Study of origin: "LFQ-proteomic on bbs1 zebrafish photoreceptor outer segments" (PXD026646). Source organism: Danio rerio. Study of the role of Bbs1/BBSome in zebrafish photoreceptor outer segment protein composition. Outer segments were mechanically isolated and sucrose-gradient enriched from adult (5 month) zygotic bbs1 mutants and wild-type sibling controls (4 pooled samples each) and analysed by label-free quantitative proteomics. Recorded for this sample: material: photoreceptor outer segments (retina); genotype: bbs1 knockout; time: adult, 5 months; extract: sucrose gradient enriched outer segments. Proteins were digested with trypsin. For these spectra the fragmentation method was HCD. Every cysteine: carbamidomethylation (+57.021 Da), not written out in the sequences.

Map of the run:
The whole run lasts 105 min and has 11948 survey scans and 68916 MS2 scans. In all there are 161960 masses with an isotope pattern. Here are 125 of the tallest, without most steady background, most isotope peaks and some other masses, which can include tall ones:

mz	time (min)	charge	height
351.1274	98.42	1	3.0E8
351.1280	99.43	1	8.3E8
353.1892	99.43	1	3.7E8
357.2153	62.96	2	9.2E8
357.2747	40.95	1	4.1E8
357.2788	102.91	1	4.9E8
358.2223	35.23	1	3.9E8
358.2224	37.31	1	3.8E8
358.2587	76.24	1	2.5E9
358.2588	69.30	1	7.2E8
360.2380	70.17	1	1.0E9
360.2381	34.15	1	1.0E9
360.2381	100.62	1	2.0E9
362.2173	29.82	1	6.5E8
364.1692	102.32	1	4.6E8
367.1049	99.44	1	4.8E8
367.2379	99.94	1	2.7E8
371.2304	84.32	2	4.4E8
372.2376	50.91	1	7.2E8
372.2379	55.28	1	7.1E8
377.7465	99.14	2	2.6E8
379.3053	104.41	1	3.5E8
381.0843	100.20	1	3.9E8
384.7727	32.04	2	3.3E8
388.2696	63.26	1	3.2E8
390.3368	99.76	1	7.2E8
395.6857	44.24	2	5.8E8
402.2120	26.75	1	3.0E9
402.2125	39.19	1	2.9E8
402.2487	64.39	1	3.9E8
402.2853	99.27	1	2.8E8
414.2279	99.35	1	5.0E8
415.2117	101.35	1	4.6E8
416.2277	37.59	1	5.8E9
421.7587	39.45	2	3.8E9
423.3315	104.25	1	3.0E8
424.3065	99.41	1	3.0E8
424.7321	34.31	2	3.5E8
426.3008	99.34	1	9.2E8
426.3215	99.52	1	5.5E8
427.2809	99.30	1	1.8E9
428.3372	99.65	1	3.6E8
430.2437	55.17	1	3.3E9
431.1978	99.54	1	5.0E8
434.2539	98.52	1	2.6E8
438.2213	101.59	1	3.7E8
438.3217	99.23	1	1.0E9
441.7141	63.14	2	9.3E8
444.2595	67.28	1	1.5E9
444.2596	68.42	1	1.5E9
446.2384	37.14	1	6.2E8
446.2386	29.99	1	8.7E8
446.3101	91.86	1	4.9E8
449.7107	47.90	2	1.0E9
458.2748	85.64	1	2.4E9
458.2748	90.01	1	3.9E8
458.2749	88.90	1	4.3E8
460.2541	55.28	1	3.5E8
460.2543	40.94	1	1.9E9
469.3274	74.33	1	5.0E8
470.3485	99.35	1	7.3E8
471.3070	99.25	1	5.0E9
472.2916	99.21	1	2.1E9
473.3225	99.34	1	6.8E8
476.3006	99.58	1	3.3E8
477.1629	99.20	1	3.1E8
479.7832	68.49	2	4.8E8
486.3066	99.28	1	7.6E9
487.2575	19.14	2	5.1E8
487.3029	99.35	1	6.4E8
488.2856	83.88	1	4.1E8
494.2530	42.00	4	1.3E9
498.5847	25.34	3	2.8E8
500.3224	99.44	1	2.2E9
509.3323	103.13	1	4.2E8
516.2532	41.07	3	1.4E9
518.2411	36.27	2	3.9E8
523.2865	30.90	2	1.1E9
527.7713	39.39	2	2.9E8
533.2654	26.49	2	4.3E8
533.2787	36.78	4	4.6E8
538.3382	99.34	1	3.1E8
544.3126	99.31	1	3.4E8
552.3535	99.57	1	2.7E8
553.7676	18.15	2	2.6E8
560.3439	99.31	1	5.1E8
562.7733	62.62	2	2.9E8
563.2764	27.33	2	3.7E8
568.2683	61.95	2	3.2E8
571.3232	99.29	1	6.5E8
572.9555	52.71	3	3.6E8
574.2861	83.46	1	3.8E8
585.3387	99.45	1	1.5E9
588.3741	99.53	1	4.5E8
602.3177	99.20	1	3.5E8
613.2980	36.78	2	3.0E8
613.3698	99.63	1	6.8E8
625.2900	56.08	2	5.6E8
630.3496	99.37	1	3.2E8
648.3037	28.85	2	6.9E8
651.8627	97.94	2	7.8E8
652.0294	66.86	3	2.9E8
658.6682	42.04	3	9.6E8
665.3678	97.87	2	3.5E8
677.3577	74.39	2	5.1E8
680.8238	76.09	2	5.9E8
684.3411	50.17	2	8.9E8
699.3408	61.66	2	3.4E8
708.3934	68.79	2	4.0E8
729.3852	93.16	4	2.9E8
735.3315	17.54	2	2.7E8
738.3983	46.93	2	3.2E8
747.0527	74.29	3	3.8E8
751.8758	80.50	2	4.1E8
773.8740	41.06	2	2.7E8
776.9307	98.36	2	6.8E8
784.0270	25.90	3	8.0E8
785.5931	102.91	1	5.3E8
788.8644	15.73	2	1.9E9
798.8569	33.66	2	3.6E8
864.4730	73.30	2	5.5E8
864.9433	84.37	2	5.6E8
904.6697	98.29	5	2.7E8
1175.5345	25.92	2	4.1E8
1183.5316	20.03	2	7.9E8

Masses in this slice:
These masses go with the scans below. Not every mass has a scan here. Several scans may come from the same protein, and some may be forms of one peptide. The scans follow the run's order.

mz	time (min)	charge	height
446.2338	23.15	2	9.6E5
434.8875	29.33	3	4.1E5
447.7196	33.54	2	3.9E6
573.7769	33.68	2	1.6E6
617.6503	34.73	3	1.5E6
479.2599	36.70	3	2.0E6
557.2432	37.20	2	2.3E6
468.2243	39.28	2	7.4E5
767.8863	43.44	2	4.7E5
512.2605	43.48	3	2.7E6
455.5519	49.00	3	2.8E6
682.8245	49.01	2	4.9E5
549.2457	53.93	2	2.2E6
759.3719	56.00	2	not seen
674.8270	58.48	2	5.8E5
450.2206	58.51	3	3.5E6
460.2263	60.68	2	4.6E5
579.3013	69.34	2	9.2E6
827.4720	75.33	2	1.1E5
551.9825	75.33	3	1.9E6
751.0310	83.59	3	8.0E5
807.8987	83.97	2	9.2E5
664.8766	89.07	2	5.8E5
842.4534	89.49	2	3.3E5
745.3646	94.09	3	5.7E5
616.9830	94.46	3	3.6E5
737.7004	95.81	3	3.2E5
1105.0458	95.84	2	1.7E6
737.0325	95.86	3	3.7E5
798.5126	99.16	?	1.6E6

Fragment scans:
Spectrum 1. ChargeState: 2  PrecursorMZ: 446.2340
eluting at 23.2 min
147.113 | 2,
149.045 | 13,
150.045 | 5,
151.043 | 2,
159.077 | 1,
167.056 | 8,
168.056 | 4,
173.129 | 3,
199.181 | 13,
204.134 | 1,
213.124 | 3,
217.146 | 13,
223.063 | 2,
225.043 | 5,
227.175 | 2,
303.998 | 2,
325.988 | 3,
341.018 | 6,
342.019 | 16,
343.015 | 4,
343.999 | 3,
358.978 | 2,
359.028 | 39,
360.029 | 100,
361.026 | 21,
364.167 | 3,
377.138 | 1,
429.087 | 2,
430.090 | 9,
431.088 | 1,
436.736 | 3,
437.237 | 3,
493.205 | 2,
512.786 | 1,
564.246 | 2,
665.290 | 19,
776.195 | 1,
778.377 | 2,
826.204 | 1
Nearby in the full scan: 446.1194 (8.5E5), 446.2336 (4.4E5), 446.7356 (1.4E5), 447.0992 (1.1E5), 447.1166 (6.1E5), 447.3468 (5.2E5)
Top candidate: LITAECGK (prob. 95%)
Source protein: Succinate-semialdehyde dehydrogenase (aldh5a1, A0A0R4IIB7)
Labelled peaks: 147.113 [y1]; 199.181 [a2]; 204.134 [y2]; 227.175 [b2]; 364.167 [y3]; 493.205 [y4]; 564.246 [y5]; 665.290 [y6]; 778.377 [y7]

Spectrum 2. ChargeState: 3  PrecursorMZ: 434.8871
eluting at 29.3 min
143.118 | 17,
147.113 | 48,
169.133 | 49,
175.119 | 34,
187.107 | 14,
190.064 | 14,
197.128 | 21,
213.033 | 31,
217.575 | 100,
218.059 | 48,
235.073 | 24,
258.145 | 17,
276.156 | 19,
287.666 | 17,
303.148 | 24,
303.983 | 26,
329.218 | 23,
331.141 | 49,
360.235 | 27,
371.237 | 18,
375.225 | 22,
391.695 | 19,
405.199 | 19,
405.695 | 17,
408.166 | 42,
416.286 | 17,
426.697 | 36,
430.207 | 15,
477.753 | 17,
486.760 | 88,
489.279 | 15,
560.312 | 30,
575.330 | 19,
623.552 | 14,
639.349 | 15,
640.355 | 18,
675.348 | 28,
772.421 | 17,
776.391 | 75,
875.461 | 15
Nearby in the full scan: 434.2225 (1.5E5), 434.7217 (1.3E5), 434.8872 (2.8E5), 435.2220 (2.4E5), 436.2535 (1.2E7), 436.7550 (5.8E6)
Top candidate: CGIPVTDAEGKR (prob. 99%)
Source protein: Sidoreflexin (sfxn3, A1L257)
Labelled peaks: 169.133 [int(PV-CO)]; 175.119 [y1]; 190.064 [a2]; 197.128 [int(PV)]; 218.059 [b2]; 303.148 [a3]; 331.141 [b3]; 360.235 [y3]; 477.753 [y9-H2O++]; 486.760 [y9++]; 489.279 [y4]; 560.312 [y5]; 675.348 [y6]; 776.391 [y7]; 875.461 [y8]

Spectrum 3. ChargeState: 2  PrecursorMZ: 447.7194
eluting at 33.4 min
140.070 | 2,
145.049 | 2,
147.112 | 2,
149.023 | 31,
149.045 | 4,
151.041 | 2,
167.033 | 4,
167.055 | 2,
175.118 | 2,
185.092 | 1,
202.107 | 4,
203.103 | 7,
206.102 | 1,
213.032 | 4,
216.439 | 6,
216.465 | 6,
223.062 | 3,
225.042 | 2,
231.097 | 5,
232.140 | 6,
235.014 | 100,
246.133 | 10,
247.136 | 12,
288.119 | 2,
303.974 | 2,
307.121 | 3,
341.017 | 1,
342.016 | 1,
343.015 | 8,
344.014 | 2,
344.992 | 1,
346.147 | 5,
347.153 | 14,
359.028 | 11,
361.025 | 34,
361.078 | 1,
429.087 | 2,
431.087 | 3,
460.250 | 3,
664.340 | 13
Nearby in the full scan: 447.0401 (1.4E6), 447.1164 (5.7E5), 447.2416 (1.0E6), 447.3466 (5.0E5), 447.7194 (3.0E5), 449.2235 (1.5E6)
Top candidate: TEGFIDGR (prob. 75%)
Source protein: Succinate-semialdehyde dehydrogenase (aldh5a1, A0A0R4IIB7), if the peptide is right
Labelled peaks: 175.118 [y1]; 203.103 [a2]; 231.097 [b2]; 232.140 [y2]; 288.119 [b3]; 460.250 [y4]; 664.340 [y6]

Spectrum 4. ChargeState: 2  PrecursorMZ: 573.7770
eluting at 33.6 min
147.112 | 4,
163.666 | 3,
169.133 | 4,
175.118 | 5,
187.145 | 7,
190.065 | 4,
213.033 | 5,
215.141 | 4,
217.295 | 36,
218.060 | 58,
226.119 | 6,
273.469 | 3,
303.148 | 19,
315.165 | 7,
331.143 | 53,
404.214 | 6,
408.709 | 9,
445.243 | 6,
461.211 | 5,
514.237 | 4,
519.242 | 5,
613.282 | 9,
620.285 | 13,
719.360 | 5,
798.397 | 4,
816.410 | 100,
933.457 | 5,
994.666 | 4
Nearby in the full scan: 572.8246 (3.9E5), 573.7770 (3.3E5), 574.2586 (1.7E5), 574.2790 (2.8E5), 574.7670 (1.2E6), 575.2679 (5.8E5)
Relative to scan 2, this peptide measures about 156.10 Da lighter. The peaks in common include scan 2's b2 and b3. Shifted by that mass, divided by the ion's charge: scan 2's y5 to 404.214 (y4 here), y6 to 519.242 (y5 here), y7 to 620.285 (y6 here), y8 to 719.360 (y7 here), y9++ to 408.709 (y8++ here).
Top candidate: CGIPVTDAEGK (prob. 99%)
Source protein: Sidoreflexin (sfxn3, A1L257)
Labelled peaks: 147.112 [y1]; 190.065 [a2]; 218.060 [b2]; 303.148 [a3]; 315.165 [y3-H2O]; 331.143 [b3]; 404.214 [y4]; 408.709 [y8++]; 519.242 [y5]; 613.282 [int(PVTDAE)]; 620.285 [y6]; 719.360 [y7]; 798.397 [y8-H2O]; 816.410 [y8]

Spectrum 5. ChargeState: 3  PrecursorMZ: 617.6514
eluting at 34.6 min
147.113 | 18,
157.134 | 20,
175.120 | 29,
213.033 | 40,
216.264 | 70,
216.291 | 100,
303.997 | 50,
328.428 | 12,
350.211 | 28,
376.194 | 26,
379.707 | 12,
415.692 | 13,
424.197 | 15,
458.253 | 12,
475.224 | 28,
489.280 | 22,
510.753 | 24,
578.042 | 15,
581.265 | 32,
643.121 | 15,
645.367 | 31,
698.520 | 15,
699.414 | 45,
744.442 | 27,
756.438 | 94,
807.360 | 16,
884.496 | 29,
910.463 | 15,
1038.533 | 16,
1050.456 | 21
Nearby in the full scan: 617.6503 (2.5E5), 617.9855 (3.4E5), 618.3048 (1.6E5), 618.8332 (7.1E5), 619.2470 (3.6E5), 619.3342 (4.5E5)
Top candidate: LGHGSEPSTTQGPLINSR (prob. 90%)
Source protein: Succinate-semialdehyde dehydrogenase (aldh5a1, A0A0R4IIB7)
Labelled peaks: 175.120 [y1]; 350.211 [y6++]; 376.194 [y3]; 475.224 [b10-H2O++]; 489.280 [y4]; 581.265 [b6]; 699.414 [y6]; 756.438 [y7]; 884.496 [y8]

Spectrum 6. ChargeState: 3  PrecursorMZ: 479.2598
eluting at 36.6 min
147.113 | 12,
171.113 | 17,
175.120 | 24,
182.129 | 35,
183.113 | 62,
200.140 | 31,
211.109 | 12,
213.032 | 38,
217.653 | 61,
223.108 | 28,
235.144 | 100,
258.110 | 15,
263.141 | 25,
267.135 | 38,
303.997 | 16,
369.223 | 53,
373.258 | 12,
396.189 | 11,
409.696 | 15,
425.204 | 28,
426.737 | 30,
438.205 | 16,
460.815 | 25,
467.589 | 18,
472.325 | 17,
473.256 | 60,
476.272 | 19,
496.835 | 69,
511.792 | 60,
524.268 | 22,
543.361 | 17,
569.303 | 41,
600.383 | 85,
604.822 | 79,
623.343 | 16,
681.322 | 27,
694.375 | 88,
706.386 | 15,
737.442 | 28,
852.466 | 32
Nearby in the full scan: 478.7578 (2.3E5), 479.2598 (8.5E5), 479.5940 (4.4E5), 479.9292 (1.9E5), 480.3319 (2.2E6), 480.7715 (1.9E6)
Top candidate: QVADAVDHGAVVVR (prob. 99%)
Source protein: Succinate-semialdehyde dehydrogenase (aldh5a1, A0A0R4IIB7)
Labelled peaks: 171.113 [int(VA)]; 175.120 [y1]; 200.140 [a2]; 211.109 [b2-NH3]; 258.110 [int(ADA)]; 369.223 [y7++]; 373.258 [y3]; 396.189 [b4-H2O]; 409.696 [b8-H2O++]; 426.737 [y8++]; 438.205 [b9-H2O++]; 472.325 [y4]; 473.256 [prec-H2O+++]; 476.272 [y9++]; 511.792 [y10++]; 543.361 [y5]; 569.303 [y11++]; 600.383 [y6]; 604.822 [y12++]; 681.322 [b7-H2O]; 737.442 [y7]; 852.466 [y8]

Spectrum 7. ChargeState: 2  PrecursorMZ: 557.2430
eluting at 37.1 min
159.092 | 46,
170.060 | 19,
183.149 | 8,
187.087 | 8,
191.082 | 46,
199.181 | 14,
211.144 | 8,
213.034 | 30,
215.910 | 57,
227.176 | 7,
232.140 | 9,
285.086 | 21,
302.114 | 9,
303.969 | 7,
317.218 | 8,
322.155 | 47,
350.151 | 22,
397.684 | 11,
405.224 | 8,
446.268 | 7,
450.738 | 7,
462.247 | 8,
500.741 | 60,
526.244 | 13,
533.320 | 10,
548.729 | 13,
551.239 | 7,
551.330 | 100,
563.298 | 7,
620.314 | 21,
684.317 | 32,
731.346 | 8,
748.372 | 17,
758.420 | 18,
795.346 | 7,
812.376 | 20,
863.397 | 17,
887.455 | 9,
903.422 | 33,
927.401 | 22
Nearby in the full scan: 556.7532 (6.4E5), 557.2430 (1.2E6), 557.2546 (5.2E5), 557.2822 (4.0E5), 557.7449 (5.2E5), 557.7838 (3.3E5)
Top candidate: WDQGTFM[Oxidation]GR (prob. 99%)
Source protein: Sidoreflexin (sfxn3, A1L257)
Labelled peaks: 159.092 [imm W]; 232.140 [y2]; 302.114 [b2]; 397.684 [y7-H2O++]; 462.247 [y4-CH4SO]; 526.244 [y4]; 548.729 [prec-NH3++]; 563.298 [y5-CH4SO]; 620.314 [y6-CH4SO]; 684.317 [y6]; 748.372 [y7-CH4SO]; 795.346 [y7-NH3]; 812.376 [y7]; 863.397 [y8-CH4SO]; 927.401 [y8]

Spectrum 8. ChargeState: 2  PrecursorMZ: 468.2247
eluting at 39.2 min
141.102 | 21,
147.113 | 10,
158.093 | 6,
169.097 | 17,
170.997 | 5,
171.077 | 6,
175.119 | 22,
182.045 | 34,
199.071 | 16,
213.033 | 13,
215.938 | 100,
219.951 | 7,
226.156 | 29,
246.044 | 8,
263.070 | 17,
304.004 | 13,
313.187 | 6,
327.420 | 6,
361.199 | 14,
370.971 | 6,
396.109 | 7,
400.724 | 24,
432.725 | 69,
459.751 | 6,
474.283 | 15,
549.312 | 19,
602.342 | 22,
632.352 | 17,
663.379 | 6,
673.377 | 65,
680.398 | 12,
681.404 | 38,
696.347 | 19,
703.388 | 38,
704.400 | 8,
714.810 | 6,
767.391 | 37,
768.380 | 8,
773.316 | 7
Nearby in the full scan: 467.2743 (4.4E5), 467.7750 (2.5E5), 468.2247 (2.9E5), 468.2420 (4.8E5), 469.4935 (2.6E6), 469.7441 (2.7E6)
Top candidate: DM[Oxidation]AQIWR (prob. 99%)
Source protein: Succinate-semialdehyde dehydrogenase (aldh5a1, A0A0R4IIB7)
Labelled peaks: 158.093 [y1-NH3]; 175.119 [y1]; 199.071 [b2-CH4SO]; 263.070 [b2]; 313.187 [int(AQI)]; 361.199 [y2]; 474.283 [y3]; 602.342 [y4]; 673.377 [y5]

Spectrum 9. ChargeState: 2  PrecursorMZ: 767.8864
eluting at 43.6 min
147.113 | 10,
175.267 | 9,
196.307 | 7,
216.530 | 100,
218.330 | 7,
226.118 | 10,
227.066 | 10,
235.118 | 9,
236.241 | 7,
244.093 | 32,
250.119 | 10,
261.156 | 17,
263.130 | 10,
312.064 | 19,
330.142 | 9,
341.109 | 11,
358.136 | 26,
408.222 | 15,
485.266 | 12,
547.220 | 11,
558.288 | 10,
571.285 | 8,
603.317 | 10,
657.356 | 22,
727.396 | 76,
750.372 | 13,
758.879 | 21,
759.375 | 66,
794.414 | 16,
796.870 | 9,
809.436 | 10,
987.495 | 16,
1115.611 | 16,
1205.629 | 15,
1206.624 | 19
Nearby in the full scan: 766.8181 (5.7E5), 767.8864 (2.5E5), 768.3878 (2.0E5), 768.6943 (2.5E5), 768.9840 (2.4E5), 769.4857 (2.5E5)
Top candidate: QSNPHISTVYFNK (prob. 90%)
Source protein: Sidoreflexin (sfxn3, A1L257)
Labelled peaks: 147.113 [y1]; 261.156 [y2]; 330.142 [b3]; 408.222 [y3]; 547.220 [b5-NH3]; 571.285 [y4]; 603.317 [y10++]; 758.879 [prec-H2O++]; 759.375 [prec-NH3++]; 1205.629 [y10]; 1206.624 [y10 13C]

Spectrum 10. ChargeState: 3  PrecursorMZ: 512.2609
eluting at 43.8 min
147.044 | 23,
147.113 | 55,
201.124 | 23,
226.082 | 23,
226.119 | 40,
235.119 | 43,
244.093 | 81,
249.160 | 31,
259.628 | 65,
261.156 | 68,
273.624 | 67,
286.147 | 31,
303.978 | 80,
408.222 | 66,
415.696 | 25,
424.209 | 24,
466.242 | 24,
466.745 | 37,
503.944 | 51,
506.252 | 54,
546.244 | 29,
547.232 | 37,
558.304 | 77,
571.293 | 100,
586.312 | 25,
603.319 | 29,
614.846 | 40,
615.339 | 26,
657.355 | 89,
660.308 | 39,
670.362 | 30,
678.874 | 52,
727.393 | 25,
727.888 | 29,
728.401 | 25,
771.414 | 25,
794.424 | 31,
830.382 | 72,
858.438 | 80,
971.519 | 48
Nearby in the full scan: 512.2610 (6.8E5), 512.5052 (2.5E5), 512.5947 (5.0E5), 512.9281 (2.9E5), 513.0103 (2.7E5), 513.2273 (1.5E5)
Same neutral mass as scan 9, in a different charge state and at about the same time. Shared peaks include scan 9's y1, y2, y3, y4 and y10++.
Top candidate: QSNPHISTVYFNK (prob. 99%)
Source protein: Sidoreflexin (sfxn3, A1L257)
Labelled peaks: 147.113 [y1]; 201.124 [int(IS)]; 235.119 [int(PH)]; 261.156 [y2]; 273.624 [b5-H2O++]; 286.147 [y4++]; 408.222 [y3]; 424.209 [b8-H2O++]; 506.252 [prec-H2O+++]; 546.244 [b5-H2O]; 547.232 [b5-NH3]; 571.293 [y4]; 603.319 [y10++]; 660.308 [b6-NH3]; 670.362 [y5]; 771.414 [y6]; 858.438 [y7]; 971.519 [y8]

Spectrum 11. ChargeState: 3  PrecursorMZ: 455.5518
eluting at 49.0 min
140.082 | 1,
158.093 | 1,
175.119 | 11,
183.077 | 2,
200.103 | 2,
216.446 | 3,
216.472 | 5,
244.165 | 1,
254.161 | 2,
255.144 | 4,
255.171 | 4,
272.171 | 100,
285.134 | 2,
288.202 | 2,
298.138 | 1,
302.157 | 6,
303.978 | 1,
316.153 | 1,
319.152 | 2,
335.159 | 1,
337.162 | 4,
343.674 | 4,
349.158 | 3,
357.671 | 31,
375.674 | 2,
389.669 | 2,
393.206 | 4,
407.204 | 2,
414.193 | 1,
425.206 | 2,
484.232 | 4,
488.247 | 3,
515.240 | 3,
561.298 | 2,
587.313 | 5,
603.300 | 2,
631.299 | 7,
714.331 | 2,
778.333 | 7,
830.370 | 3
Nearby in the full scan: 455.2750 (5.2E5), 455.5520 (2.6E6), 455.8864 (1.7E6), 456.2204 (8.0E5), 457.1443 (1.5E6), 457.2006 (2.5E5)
Top candidate: AQHFFM[Oxidation]VTDPR (prob. 99%)
Source protein: Sidoreflexin (sfxn3, A1L257)
Labelled peaks: 158.093 [y1-NH3]; 175.119 [y1]; 183.077 [b2-NH3]; 200.103 [b2]; 254.161 [y2-H2O]; 255.144 [y2-NH3]; 272.171 [y2]; 285.134 [int(HF)]; 316.153 [b5++]; 319.152 [b3-H2O]; 337.162 [b3]; 389.669 [b6++]; 484.232 [b4]; 488.247 [y4]; 587.313 [y5]; 603.300 [a5]; 631.299 [b5]; 714.331 [b6-CH4SO]; 778.333 [b6]

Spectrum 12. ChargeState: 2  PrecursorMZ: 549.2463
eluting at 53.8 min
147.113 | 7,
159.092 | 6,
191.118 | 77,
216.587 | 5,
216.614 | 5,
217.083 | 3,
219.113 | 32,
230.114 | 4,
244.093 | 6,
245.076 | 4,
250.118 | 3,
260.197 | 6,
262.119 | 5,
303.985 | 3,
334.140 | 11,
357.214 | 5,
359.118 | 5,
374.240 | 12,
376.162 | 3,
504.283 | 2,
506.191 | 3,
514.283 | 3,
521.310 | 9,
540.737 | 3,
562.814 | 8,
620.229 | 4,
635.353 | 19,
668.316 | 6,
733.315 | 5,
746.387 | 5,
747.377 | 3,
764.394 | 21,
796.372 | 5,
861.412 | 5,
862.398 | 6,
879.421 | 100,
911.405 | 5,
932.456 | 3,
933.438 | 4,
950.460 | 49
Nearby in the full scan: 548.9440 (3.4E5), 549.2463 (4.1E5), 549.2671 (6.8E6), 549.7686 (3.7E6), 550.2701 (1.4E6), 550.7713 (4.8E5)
Compared with scan 7, the neutral mass is about 15.99 Da lighter. Shifted by that mass: that scan's y6 to 668.316, y7 to 796.372, y8 to 911.405.
Top candidate: WDQGTFMGR (prob. 90%)
Source protein: Sidoreflexin (sfxn3, A1L257)
Labelled peaks: 159.092 [imm W]; 540.737 [prec-NH3++]; 668.316 [y6]; 796.372 [y7]; 911.405 [y8]
Likely co-fragmented peptide: FADENFNLK, charge 2, m/z 549.27; its peaks: 147.113 [y1]; 219.113 [b2]; 260.197 [y2]; 334.140 [b3]; 374.240 [y3]; 521.310 [y4]; 635.353 [y5]; 764.394 [y6]; 879.421 [y7]; 950.460 [y8]

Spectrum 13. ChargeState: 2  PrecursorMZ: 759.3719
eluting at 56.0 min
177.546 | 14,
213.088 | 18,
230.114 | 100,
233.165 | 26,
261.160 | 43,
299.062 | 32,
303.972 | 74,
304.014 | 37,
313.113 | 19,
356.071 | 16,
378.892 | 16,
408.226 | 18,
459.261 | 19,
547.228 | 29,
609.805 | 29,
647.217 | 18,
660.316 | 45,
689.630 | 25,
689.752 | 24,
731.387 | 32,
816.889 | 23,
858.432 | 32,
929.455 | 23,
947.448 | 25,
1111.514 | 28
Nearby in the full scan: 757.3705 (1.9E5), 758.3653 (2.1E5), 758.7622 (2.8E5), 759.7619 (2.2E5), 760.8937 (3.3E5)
Relative to scan 9, this peptide measures about 17.03 Da lighter. Shared peaks include scan 9's y2 and y3. Shifted by that mass: scan 9's b3 to 313.113.
Top candidate: [Gln->pyro-Glu]-QSNPHISTVYFNK (prob. 99%)
Source protein: Sidoreflexin (sfxn3, A1L257)
Labelled peaks: 261.160 [y2]; 313.113 [b3]; 408.226 [y3]; 547.228 [b5]; 660.316 [b6]; 858.432 [y7]; 929.455 [b9-H2O]; 947.448 [b9]

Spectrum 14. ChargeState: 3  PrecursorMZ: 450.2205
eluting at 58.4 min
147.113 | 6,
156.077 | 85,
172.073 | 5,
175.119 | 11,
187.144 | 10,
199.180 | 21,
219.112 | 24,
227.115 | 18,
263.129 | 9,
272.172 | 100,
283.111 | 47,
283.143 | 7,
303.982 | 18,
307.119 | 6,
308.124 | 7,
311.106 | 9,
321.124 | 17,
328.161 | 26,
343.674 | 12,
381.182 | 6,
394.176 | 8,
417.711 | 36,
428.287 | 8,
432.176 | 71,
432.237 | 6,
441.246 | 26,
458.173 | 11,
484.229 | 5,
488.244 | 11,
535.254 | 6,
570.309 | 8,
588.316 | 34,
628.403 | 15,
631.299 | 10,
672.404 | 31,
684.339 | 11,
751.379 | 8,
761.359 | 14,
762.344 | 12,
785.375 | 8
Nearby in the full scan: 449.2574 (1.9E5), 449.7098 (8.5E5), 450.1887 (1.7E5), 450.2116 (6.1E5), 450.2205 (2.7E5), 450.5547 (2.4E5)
Relative to scan 11, this peptide measures about 15.99 Da lighter. The peaks in common include that scan's b4, b5, y1, y2 and y4. Moved by the same mass: that scan's b6 to 762.344.
Top candidate: AQHFFMVTDPR (prob. 99%)
Source protein: Sidoreflexin (sfxn3, A1L257)
Labelled peaks: 175.119 [y1]; 272.172 [y2]; 484.229 [b4]; 488.244 [y4]; 631.299 [b5]; 762.344 [b6]

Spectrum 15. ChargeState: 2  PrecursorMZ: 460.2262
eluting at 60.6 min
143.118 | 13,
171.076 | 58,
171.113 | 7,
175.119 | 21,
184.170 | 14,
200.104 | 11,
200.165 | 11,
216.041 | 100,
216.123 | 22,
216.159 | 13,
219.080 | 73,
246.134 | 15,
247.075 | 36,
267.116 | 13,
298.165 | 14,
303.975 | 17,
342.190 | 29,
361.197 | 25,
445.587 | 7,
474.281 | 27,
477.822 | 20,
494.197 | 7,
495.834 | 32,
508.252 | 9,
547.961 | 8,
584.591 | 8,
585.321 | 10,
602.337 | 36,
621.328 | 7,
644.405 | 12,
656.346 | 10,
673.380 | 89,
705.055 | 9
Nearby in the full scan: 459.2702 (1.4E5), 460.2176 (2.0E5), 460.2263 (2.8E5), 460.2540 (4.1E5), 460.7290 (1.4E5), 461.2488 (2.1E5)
Against scan 8, the neutral mass is about 16.00 Da lighter. Recurring here: scan 8's y1, y2, y3, y4 and y5. Shifted by that mass: scan 8's b2 to 247.075.
Top candidate: DMAQIWR (prob. 99%)
Source protein: Succinate-semialdehyde dehydrogenase (aldh5a1, A0A0R4IIB7)
Labelled peaks: 175.119 [y1]; 200.104 [int(AQ)]; 219.080 [a2]; 247.075 [b2]; 361.197 [y2]; 474.281 [y3]; 585.321 [y4-NH3]; 602.337 [y4]; 656.346 [y5-NH3]; 673.380 [y5]

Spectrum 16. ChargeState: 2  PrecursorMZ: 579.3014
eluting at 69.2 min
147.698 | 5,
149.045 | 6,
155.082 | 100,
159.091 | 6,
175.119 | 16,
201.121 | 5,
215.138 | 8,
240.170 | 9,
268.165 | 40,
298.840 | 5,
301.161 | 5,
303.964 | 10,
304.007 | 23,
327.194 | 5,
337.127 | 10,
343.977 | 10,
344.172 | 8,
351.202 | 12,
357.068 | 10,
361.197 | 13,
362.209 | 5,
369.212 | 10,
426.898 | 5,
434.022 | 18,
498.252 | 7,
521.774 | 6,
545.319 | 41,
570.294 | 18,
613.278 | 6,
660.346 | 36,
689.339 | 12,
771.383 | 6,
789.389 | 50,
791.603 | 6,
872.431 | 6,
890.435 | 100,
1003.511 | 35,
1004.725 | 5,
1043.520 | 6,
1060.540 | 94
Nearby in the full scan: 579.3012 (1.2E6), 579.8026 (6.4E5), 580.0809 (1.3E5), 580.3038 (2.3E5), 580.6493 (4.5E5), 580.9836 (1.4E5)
Top candidate: PGLTEDALWR (prob. 99%)
Source protein: Sidoreflexin (sfxn3, A1L257)
Labelled peaks: 155.082 [b2]; 159.091 [imm W]; 175.119 [y1]; 215.138 [int(LT)]; 240.170 [a3]; 268.165 [b3]; 344.172 [y2-NH3]; 351.202 [b4-H2O]; 361.197 [y2]; 369.212 [b4]; 498.252 [b5]; 521.774 [y9-H2O++]; 545.319 [y4]; 570.294 [prec-H2O++]; 613.278 [b6]; 660.346 [y5]; 771.383 [y6-H2O]; 789.389 [y6]; 872.431 [y7-H2O]; 890.435 [y7]; 1003.511 [y8]; 1043.520 [y9-NH3]; 1060.540 [y9]

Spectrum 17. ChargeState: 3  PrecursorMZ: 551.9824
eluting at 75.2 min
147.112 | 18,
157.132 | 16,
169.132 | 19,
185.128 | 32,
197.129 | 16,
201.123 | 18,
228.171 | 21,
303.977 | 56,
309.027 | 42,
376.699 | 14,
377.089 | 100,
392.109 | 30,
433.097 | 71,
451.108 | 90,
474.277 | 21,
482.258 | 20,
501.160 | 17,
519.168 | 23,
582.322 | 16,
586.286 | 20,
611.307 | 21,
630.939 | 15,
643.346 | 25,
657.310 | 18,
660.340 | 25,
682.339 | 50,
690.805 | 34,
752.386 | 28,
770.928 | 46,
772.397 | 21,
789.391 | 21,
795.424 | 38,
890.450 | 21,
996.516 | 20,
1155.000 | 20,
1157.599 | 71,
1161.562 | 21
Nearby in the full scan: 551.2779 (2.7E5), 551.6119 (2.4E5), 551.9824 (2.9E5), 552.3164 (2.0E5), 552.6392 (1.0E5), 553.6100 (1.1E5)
Against scan 16, the neutral mass is about 496.34 Da heavier. The peaks in common include that scan's y5, y6 and y7.
Top candidate: LGVVKPGLTEDALWR (prob. 99%)
Source protein: Sidoreflexin (sfxn3, A1L257)
Labelled peaks: 474.277 [y3]; 582.322 [b12-NH3++]; 643.346 [y11++]; 660.340 [y5]; 770.928 [y14++]; 789.391 [y6]; 890.450 [y7]; 1157.599 [y10]

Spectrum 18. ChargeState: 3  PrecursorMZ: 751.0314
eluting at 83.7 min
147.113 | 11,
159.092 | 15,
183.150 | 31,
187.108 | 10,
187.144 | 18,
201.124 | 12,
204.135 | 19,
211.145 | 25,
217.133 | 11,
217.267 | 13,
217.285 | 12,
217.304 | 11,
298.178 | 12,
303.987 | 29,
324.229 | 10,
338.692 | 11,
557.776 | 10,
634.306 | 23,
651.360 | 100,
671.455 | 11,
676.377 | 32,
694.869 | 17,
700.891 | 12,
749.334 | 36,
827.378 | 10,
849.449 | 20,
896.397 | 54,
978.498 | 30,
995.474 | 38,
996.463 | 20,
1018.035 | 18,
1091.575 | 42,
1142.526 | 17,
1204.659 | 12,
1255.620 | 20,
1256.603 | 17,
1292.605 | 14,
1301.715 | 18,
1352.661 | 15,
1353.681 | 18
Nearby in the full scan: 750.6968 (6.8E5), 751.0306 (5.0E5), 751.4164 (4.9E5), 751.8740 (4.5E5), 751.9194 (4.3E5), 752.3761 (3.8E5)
Top candidate: VSM[Oxidation]ELGGHAPFIVFDSADVDK via the M+1 peak (prob. 99%)
Source protein: Succinate-semialdehyde dehydrogenase (aldh5a1, A0A0R4IIB7)
Labelled peaks: 147.113 [y1]; 187.108 [b2]; 634.306 [y6]; 749.334 [y7]; 827.378 [b8]; 896.397 [y8]; 995.474 [b10]; 1142.526 [b11]; 1255.620 [b12]; 1352.661 [y12]

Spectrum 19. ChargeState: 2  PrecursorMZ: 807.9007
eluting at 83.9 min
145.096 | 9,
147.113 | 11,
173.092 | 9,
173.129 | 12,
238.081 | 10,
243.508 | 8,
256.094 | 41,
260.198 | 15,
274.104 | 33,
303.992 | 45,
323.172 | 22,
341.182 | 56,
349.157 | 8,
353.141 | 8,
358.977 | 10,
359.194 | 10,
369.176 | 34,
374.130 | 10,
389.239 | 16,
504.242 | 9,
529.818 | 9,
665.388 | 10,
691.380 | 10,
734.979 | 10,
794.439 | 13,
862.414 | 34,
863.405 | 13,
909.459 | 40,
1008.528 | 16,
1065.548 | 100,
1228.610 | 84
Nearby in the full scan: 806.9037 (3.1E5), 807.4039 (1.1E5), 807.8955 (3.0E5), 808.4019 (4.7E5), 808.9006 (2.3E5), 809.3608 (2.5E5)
Top candidate: EGSIYGVDEYLEIK (prob. 99%)
Source protein: Succinate-semialdehyde dehydrogenase (aldh5a1, A0A0R4IIB7)
Labelled peaks: 147.113 [y1]; 256.094 [b3-H2O]; 260.198 [y2]; 274.104 [b3]; 369.176 [b4-H2O]; 389.239 [y3]; 665.388 [y5]; 794.439 [y6]; 909.459 [y7]; 1008.528 [y8]; 1065.548 [y9]; 1228.610 [y10]

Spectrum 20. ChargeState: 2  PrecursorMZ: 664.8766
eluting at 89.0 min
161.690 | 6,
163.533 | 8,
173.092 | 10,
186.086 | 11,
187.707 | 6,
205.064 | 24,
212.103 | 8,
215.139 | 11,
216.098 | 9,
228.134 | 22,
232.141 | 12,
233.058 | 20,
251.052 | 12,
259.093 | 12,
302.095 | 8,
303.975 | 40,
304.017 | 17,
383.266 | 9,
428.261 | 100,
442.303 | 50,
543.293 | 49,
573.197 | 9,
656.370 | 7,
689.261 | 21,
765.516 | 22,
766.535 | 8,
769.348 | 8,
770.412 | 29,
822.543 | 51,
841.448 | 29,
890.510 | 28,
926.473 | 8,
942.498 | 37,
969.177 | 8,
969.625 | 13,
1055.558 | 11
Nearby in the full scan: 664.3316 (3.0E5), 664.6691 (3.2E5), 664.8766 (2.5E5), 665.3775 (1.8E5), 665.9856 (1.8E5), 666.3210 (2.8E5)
Top candidate: EETFGPLIPVVK (prob. 90%)
Source protein: Succinate-semialdehyde dehydrogenase (aldh5a1, A0A0R4IIB7)
Labelled peaks: 259.093 [b2]; 383.266 [y7++]; 442.303 [y4]; 656.370 [prec-NH3++]; 765.516 [y7]; 822.543 [y8]; 969.625 [y9]

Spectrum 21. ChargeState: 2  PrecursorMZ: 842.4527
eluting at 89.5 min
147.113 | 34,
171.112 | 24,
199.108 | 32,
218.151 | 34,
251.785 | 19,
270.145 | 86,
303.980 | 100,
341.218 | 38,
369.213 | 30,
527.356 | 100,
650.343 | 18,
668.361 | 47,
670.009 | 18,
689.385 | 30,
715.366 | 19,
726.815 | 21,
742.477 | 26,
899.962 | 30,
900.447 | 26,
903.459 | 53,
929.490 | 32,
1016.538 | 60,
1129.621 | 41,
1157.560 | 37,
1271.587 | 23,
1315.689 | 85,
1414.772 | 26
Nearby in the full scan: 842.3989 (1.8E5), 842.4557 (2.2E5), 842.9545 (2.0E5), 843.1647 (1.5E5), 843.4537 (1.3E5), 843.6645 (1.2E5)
Top candidate: TPAVGELLCTDPLVAK (prob. 99%)
Source protein: Succinate-semialdehyde dehydrogenase (aldh5a1, A0A0R4IIB7)
Labelled peaks: 147.113 [y1]; 171.112 [a2]; 199.108 [b2]; 218.151 [y2]; 270.145 [b3]; 341.218 [a4]; 369.213 [b4]; 527.356 [y5]; 650.343 [b7-H2O]; 668.361 [b7]; 903.459 [y8]; 1016.538 [y9]; 1129.621 [y10]; 1157.560 [b11]; 1315.689 [y12]; 1414.772 [y13]

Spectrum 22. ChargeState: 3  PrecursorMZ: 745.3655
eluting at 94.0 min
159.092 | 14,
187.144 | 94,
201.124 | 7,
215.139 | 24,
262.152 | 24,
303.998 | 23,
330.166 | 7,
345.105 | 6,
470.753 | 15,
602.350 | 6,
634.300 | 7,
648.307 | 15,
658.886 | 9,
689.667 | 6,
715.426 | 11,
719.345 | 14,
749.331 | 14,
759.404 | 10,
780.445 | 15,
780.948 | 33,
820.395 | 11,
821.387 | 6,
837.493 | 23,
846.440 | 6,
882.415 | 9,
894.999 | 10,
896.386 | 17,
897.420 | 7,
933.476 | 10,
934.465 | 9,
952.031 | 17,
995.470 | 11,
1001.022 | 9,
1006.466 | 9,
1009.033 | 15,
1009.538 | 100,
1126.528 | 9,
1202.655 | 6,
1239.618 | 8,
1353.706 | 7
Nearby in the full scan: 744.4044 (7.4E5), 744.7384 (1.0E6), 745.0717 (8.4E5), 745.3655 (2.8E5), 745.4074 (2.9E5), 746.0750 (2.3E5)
Top candidate: VSMELGGHAPFIVFDSADVDK (prob. 90%)
Source protein: Succinate-semialdehyde dehydrogenase (aldh5a1, A0A0R4IIB7)
Labelled peaks: 634.300 [y6]; 749.331 [y7]; 882.415 [b9]; 896.386 [y8]; 995.470 [y9]; 1126.528 [b11]; 1239.618 [b12]
Likely co-fragmented peptide: VSDQLETAVTLAWTAGSNNTR, charge 3, m/z 745.37; its peaks: 648.307 [y6]; 719.345 [y7]; 820.395 [y8]; 1006.466 [y9]

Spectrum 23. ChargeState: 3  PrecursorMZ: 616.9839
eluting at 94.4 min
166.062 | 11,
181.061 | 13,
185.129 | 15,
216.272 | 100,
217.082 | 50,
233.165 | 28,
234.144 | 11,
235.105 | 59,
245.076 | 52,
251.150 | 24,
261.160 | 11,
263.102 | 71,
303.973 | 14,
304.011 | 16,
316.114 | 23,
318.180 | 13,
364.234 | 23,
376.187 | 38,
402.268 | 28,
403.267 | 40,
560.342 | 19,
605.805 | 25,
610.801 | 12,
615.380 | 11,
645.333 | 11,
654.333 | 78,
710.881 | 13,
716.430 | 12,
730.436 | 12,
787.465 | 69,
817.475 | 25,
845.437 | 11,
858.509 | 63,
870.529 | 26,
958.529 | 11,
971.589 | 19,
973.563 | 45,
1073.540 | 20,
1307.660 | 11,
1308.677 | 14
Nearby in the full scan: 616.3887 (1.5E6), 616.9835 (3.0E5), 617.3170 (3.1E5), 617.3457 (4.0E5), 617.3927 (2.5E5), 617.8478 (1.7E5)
Top candidate: DEALIPHDLDVEDVLR (prob. 99%)
Source protein: Integral membrane protein 2 (itm2ba, Q803H7)
Labelled peaks: 217.082 [a2]; 245.076 [b2]; 316.114 [b3]; 605.805 [y10++]; 645.333 [y11-H2O++]; 654.333 [y11++]; 710.881 [y12++]; 845.437 [y7]; 958.529 [y8]; 1073.540 [y9]; 1307.660 [y11]
Likely co-fragmented peptide: DFLAGGIAAAISK, charge 2, m/z 617.35; its peaks: 234.144 [y2]; 263.102 [b2]; 376.187 [b3]; 560.342 [y6]; 787.465 [y9]; 858.509 [y10]; 971.589 [y11]

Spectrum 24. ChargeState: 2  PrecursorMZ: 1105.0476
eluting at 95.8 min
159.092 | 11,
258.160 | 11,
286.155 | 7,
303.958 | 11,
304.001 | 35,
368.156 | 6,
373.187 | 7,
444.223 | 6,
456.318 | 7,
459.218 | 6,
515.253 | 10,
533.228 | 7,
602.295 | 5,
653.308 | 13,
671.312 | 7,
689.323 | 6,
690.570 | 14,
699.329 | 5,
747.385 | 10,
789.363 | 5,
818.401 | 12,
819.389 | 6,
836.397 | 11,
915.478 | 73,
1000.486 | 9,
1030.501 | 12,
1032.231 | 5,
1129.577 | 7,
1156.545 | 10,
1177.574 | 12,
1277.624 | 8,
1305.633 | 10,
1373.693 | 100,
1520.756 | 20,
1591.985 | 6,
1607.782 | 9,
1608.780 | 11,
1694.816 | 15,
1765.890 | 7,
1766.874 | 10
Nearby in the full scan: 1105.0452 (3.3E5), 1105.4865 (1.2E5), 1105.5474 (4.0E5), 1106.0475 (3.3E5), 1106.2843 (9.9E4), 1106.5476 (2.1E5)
Top candidate: WVSAASSFPVFDPATGEEIAK (prob. 99%)
Source protein: Succinate-semialdehyde dehydrogenase (aldh5a1, A0A0R4IIB7)
Labelled peaks: 159.092 [imm W]; 258.160 [a2]; 286.155 [b2]; 373.187 [b3]; 444.223 [b4]; 515.253 [b5]; 602.295 [b6]; 671.312 [b7-H2O]; 689.323 [b7]; 747.385 [y7]; 836.397 [b8]; 915.478 [y9]; 1030.501 [y10]; 1177.574 [y11]; 1373.693 [y13]; 1520.756 [y14]; 1607.782 [y15]; 1608.780 [y15 13C]; 1694.816 [y16]

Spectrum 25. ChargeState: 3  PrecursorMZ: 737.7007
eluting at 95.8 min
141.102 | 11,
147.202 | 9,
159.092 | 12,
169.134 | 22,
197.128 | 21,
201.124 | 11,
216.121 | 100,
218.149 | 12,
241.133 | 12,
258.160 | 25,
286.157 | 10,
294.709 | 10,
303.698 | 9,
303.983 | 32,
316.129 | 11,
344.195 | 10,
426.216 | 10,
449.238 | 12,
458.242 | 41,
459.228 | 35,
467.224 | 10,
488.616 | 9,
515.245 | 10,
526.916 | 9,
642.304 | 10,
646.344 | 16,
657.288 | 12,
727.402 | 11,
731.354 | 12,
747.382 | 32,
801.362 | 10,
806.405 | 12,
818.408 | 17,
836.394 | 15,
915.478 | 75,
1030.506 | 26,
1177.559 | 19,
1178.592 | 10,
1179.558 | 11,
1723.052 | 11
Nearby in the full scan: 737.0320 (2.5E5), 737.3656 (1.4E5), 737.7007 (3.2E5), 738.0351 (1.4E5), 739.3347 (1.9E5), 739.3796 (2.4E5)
Top candidate: WVSAASSFPVFDPATGEEIAK via the M+2 peak (prob. 90%)
Source protein: Succinate-semialdehyde dehydrogenase (aldh5a1, A0A0R4IIB7)
Labelled peaks: 159.092 [imm W]; 169.134 [int(PV-CO)]; 197.128 [int(PV)]; 201.124 [y2-NH3]; 218.149 [y2]; 258.160 [a2]; 286.157 [b2]; 344.195 [int(FPV)]; 426.216 [b4-H2O]; 449.238 [y9-H2O++]; 458.242 [y9++]; 646.344 [y6]; 731.354 [prec-NH3+++]; 747.382 [y7]; 836.394 [b8]; 915.478 [y9]; 1030.506 [y10]; 1177.559 [y11]

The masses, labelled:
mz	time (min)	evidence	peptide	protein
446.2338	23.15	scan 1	LITAECGK	aldh5a1
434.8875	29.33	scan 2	CGIPVTDAEGKR	sfxn3
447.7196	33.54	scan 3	TEGFIDGR (uncertain)	aldh5a1, if the peptide is right
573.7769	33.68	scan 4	CGIPVTDAEGK	sfxn3
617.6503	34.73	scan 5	LGHGSEPSTTQGPLINSR	aldh5a1
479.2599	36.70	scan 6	QVADAVDHGAVVVR	aldh5a1
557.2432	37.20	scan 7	WDQGTFM[Oxidation]GR	sfxn3
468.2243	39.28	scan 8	DM[Oxidation]AQIWR	aldh5a1
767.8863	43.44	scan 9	QSNPHISTVYFNK	sfxn3
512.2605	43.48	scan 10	QSNPHISTVYFNK	sfxn3
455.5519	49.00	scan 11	AQHFFM[Oxidation]VTDPR	sfxn3
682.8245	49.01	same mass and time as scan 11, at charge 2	AQHFFM[Oxidation]VTDPR	sfxn3
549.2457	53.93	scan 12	WDQGTFMGR	sfxn3
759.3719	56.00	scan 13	[Gln->pyro-Glu]-QSNPHISTVYFNK	sfxn3
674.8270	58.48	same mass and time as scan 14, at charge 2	AQHFFMVTDPR	sfxn3
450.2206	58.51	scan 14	AQHFFMVTDPR	sfxn3
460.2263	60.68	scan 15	DMAQIWR	aldh5a1
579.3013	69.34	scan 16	PGLTEDALWR	sfxn3
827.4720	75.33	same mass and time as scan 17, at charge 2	LGVVKPGLTEDALWR	sfxn3
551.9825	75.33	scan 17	LGVVKPGLTEDALWR	sfxn3
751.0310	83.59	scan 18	VSM[Oxidation]ELGGHAPFIVFDSADVDK via the M+1 peak	aldh5a1
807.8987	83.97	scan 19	EGSIYGVDEYLEIK	aldh5a1
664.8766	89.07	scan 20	EETFGPLIPVVK	aldh5a1
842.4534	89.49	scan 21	TPAVGELLCTDPLVAK	aldh5a1
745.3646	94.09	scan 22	VSMELGGHAPFIVFDSADVDK	aldh5a1
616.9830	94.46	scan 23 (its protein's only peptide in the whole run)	DEALIPHDLDVEDVLR	itm2ba (rests on one peptide)
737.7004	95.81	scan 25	WVSAASSFPVFDPATGEEIAK via the M+2 peak	aldh5a1
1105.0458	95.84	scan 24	WVSAASSFPVFDPATGEEIAK	aldh5a1
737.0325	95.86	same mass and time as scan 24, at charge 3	WVSAASSFPVFDPATGEEIAK	aldh5a1
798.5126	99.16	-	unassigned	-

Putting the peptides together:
- Scans 1, 5, 6, 8, 15, 18, 19, 20, 21, 22, 24 and 25: 9 peptides of Succinate-semialdehyde dehydrogenase (aldh5a1, A0A0R4IIB7). These scans cover residues 57-77, 129-136, 252-267, 291-311, 358-375, 383-396, 423-434, 460-466 and 501-514 of its 522 residues. Scan 3 may belong here too.
- Scans 2, 4, 7, 9, 10, 11, 12, 13, 14, 16 and 17: 7 peptides of Sidoreflexin (sfxn3, A1L257). These scans cover residues 16-35, 56-70, 203-214 and 308-320 of its 322 residues.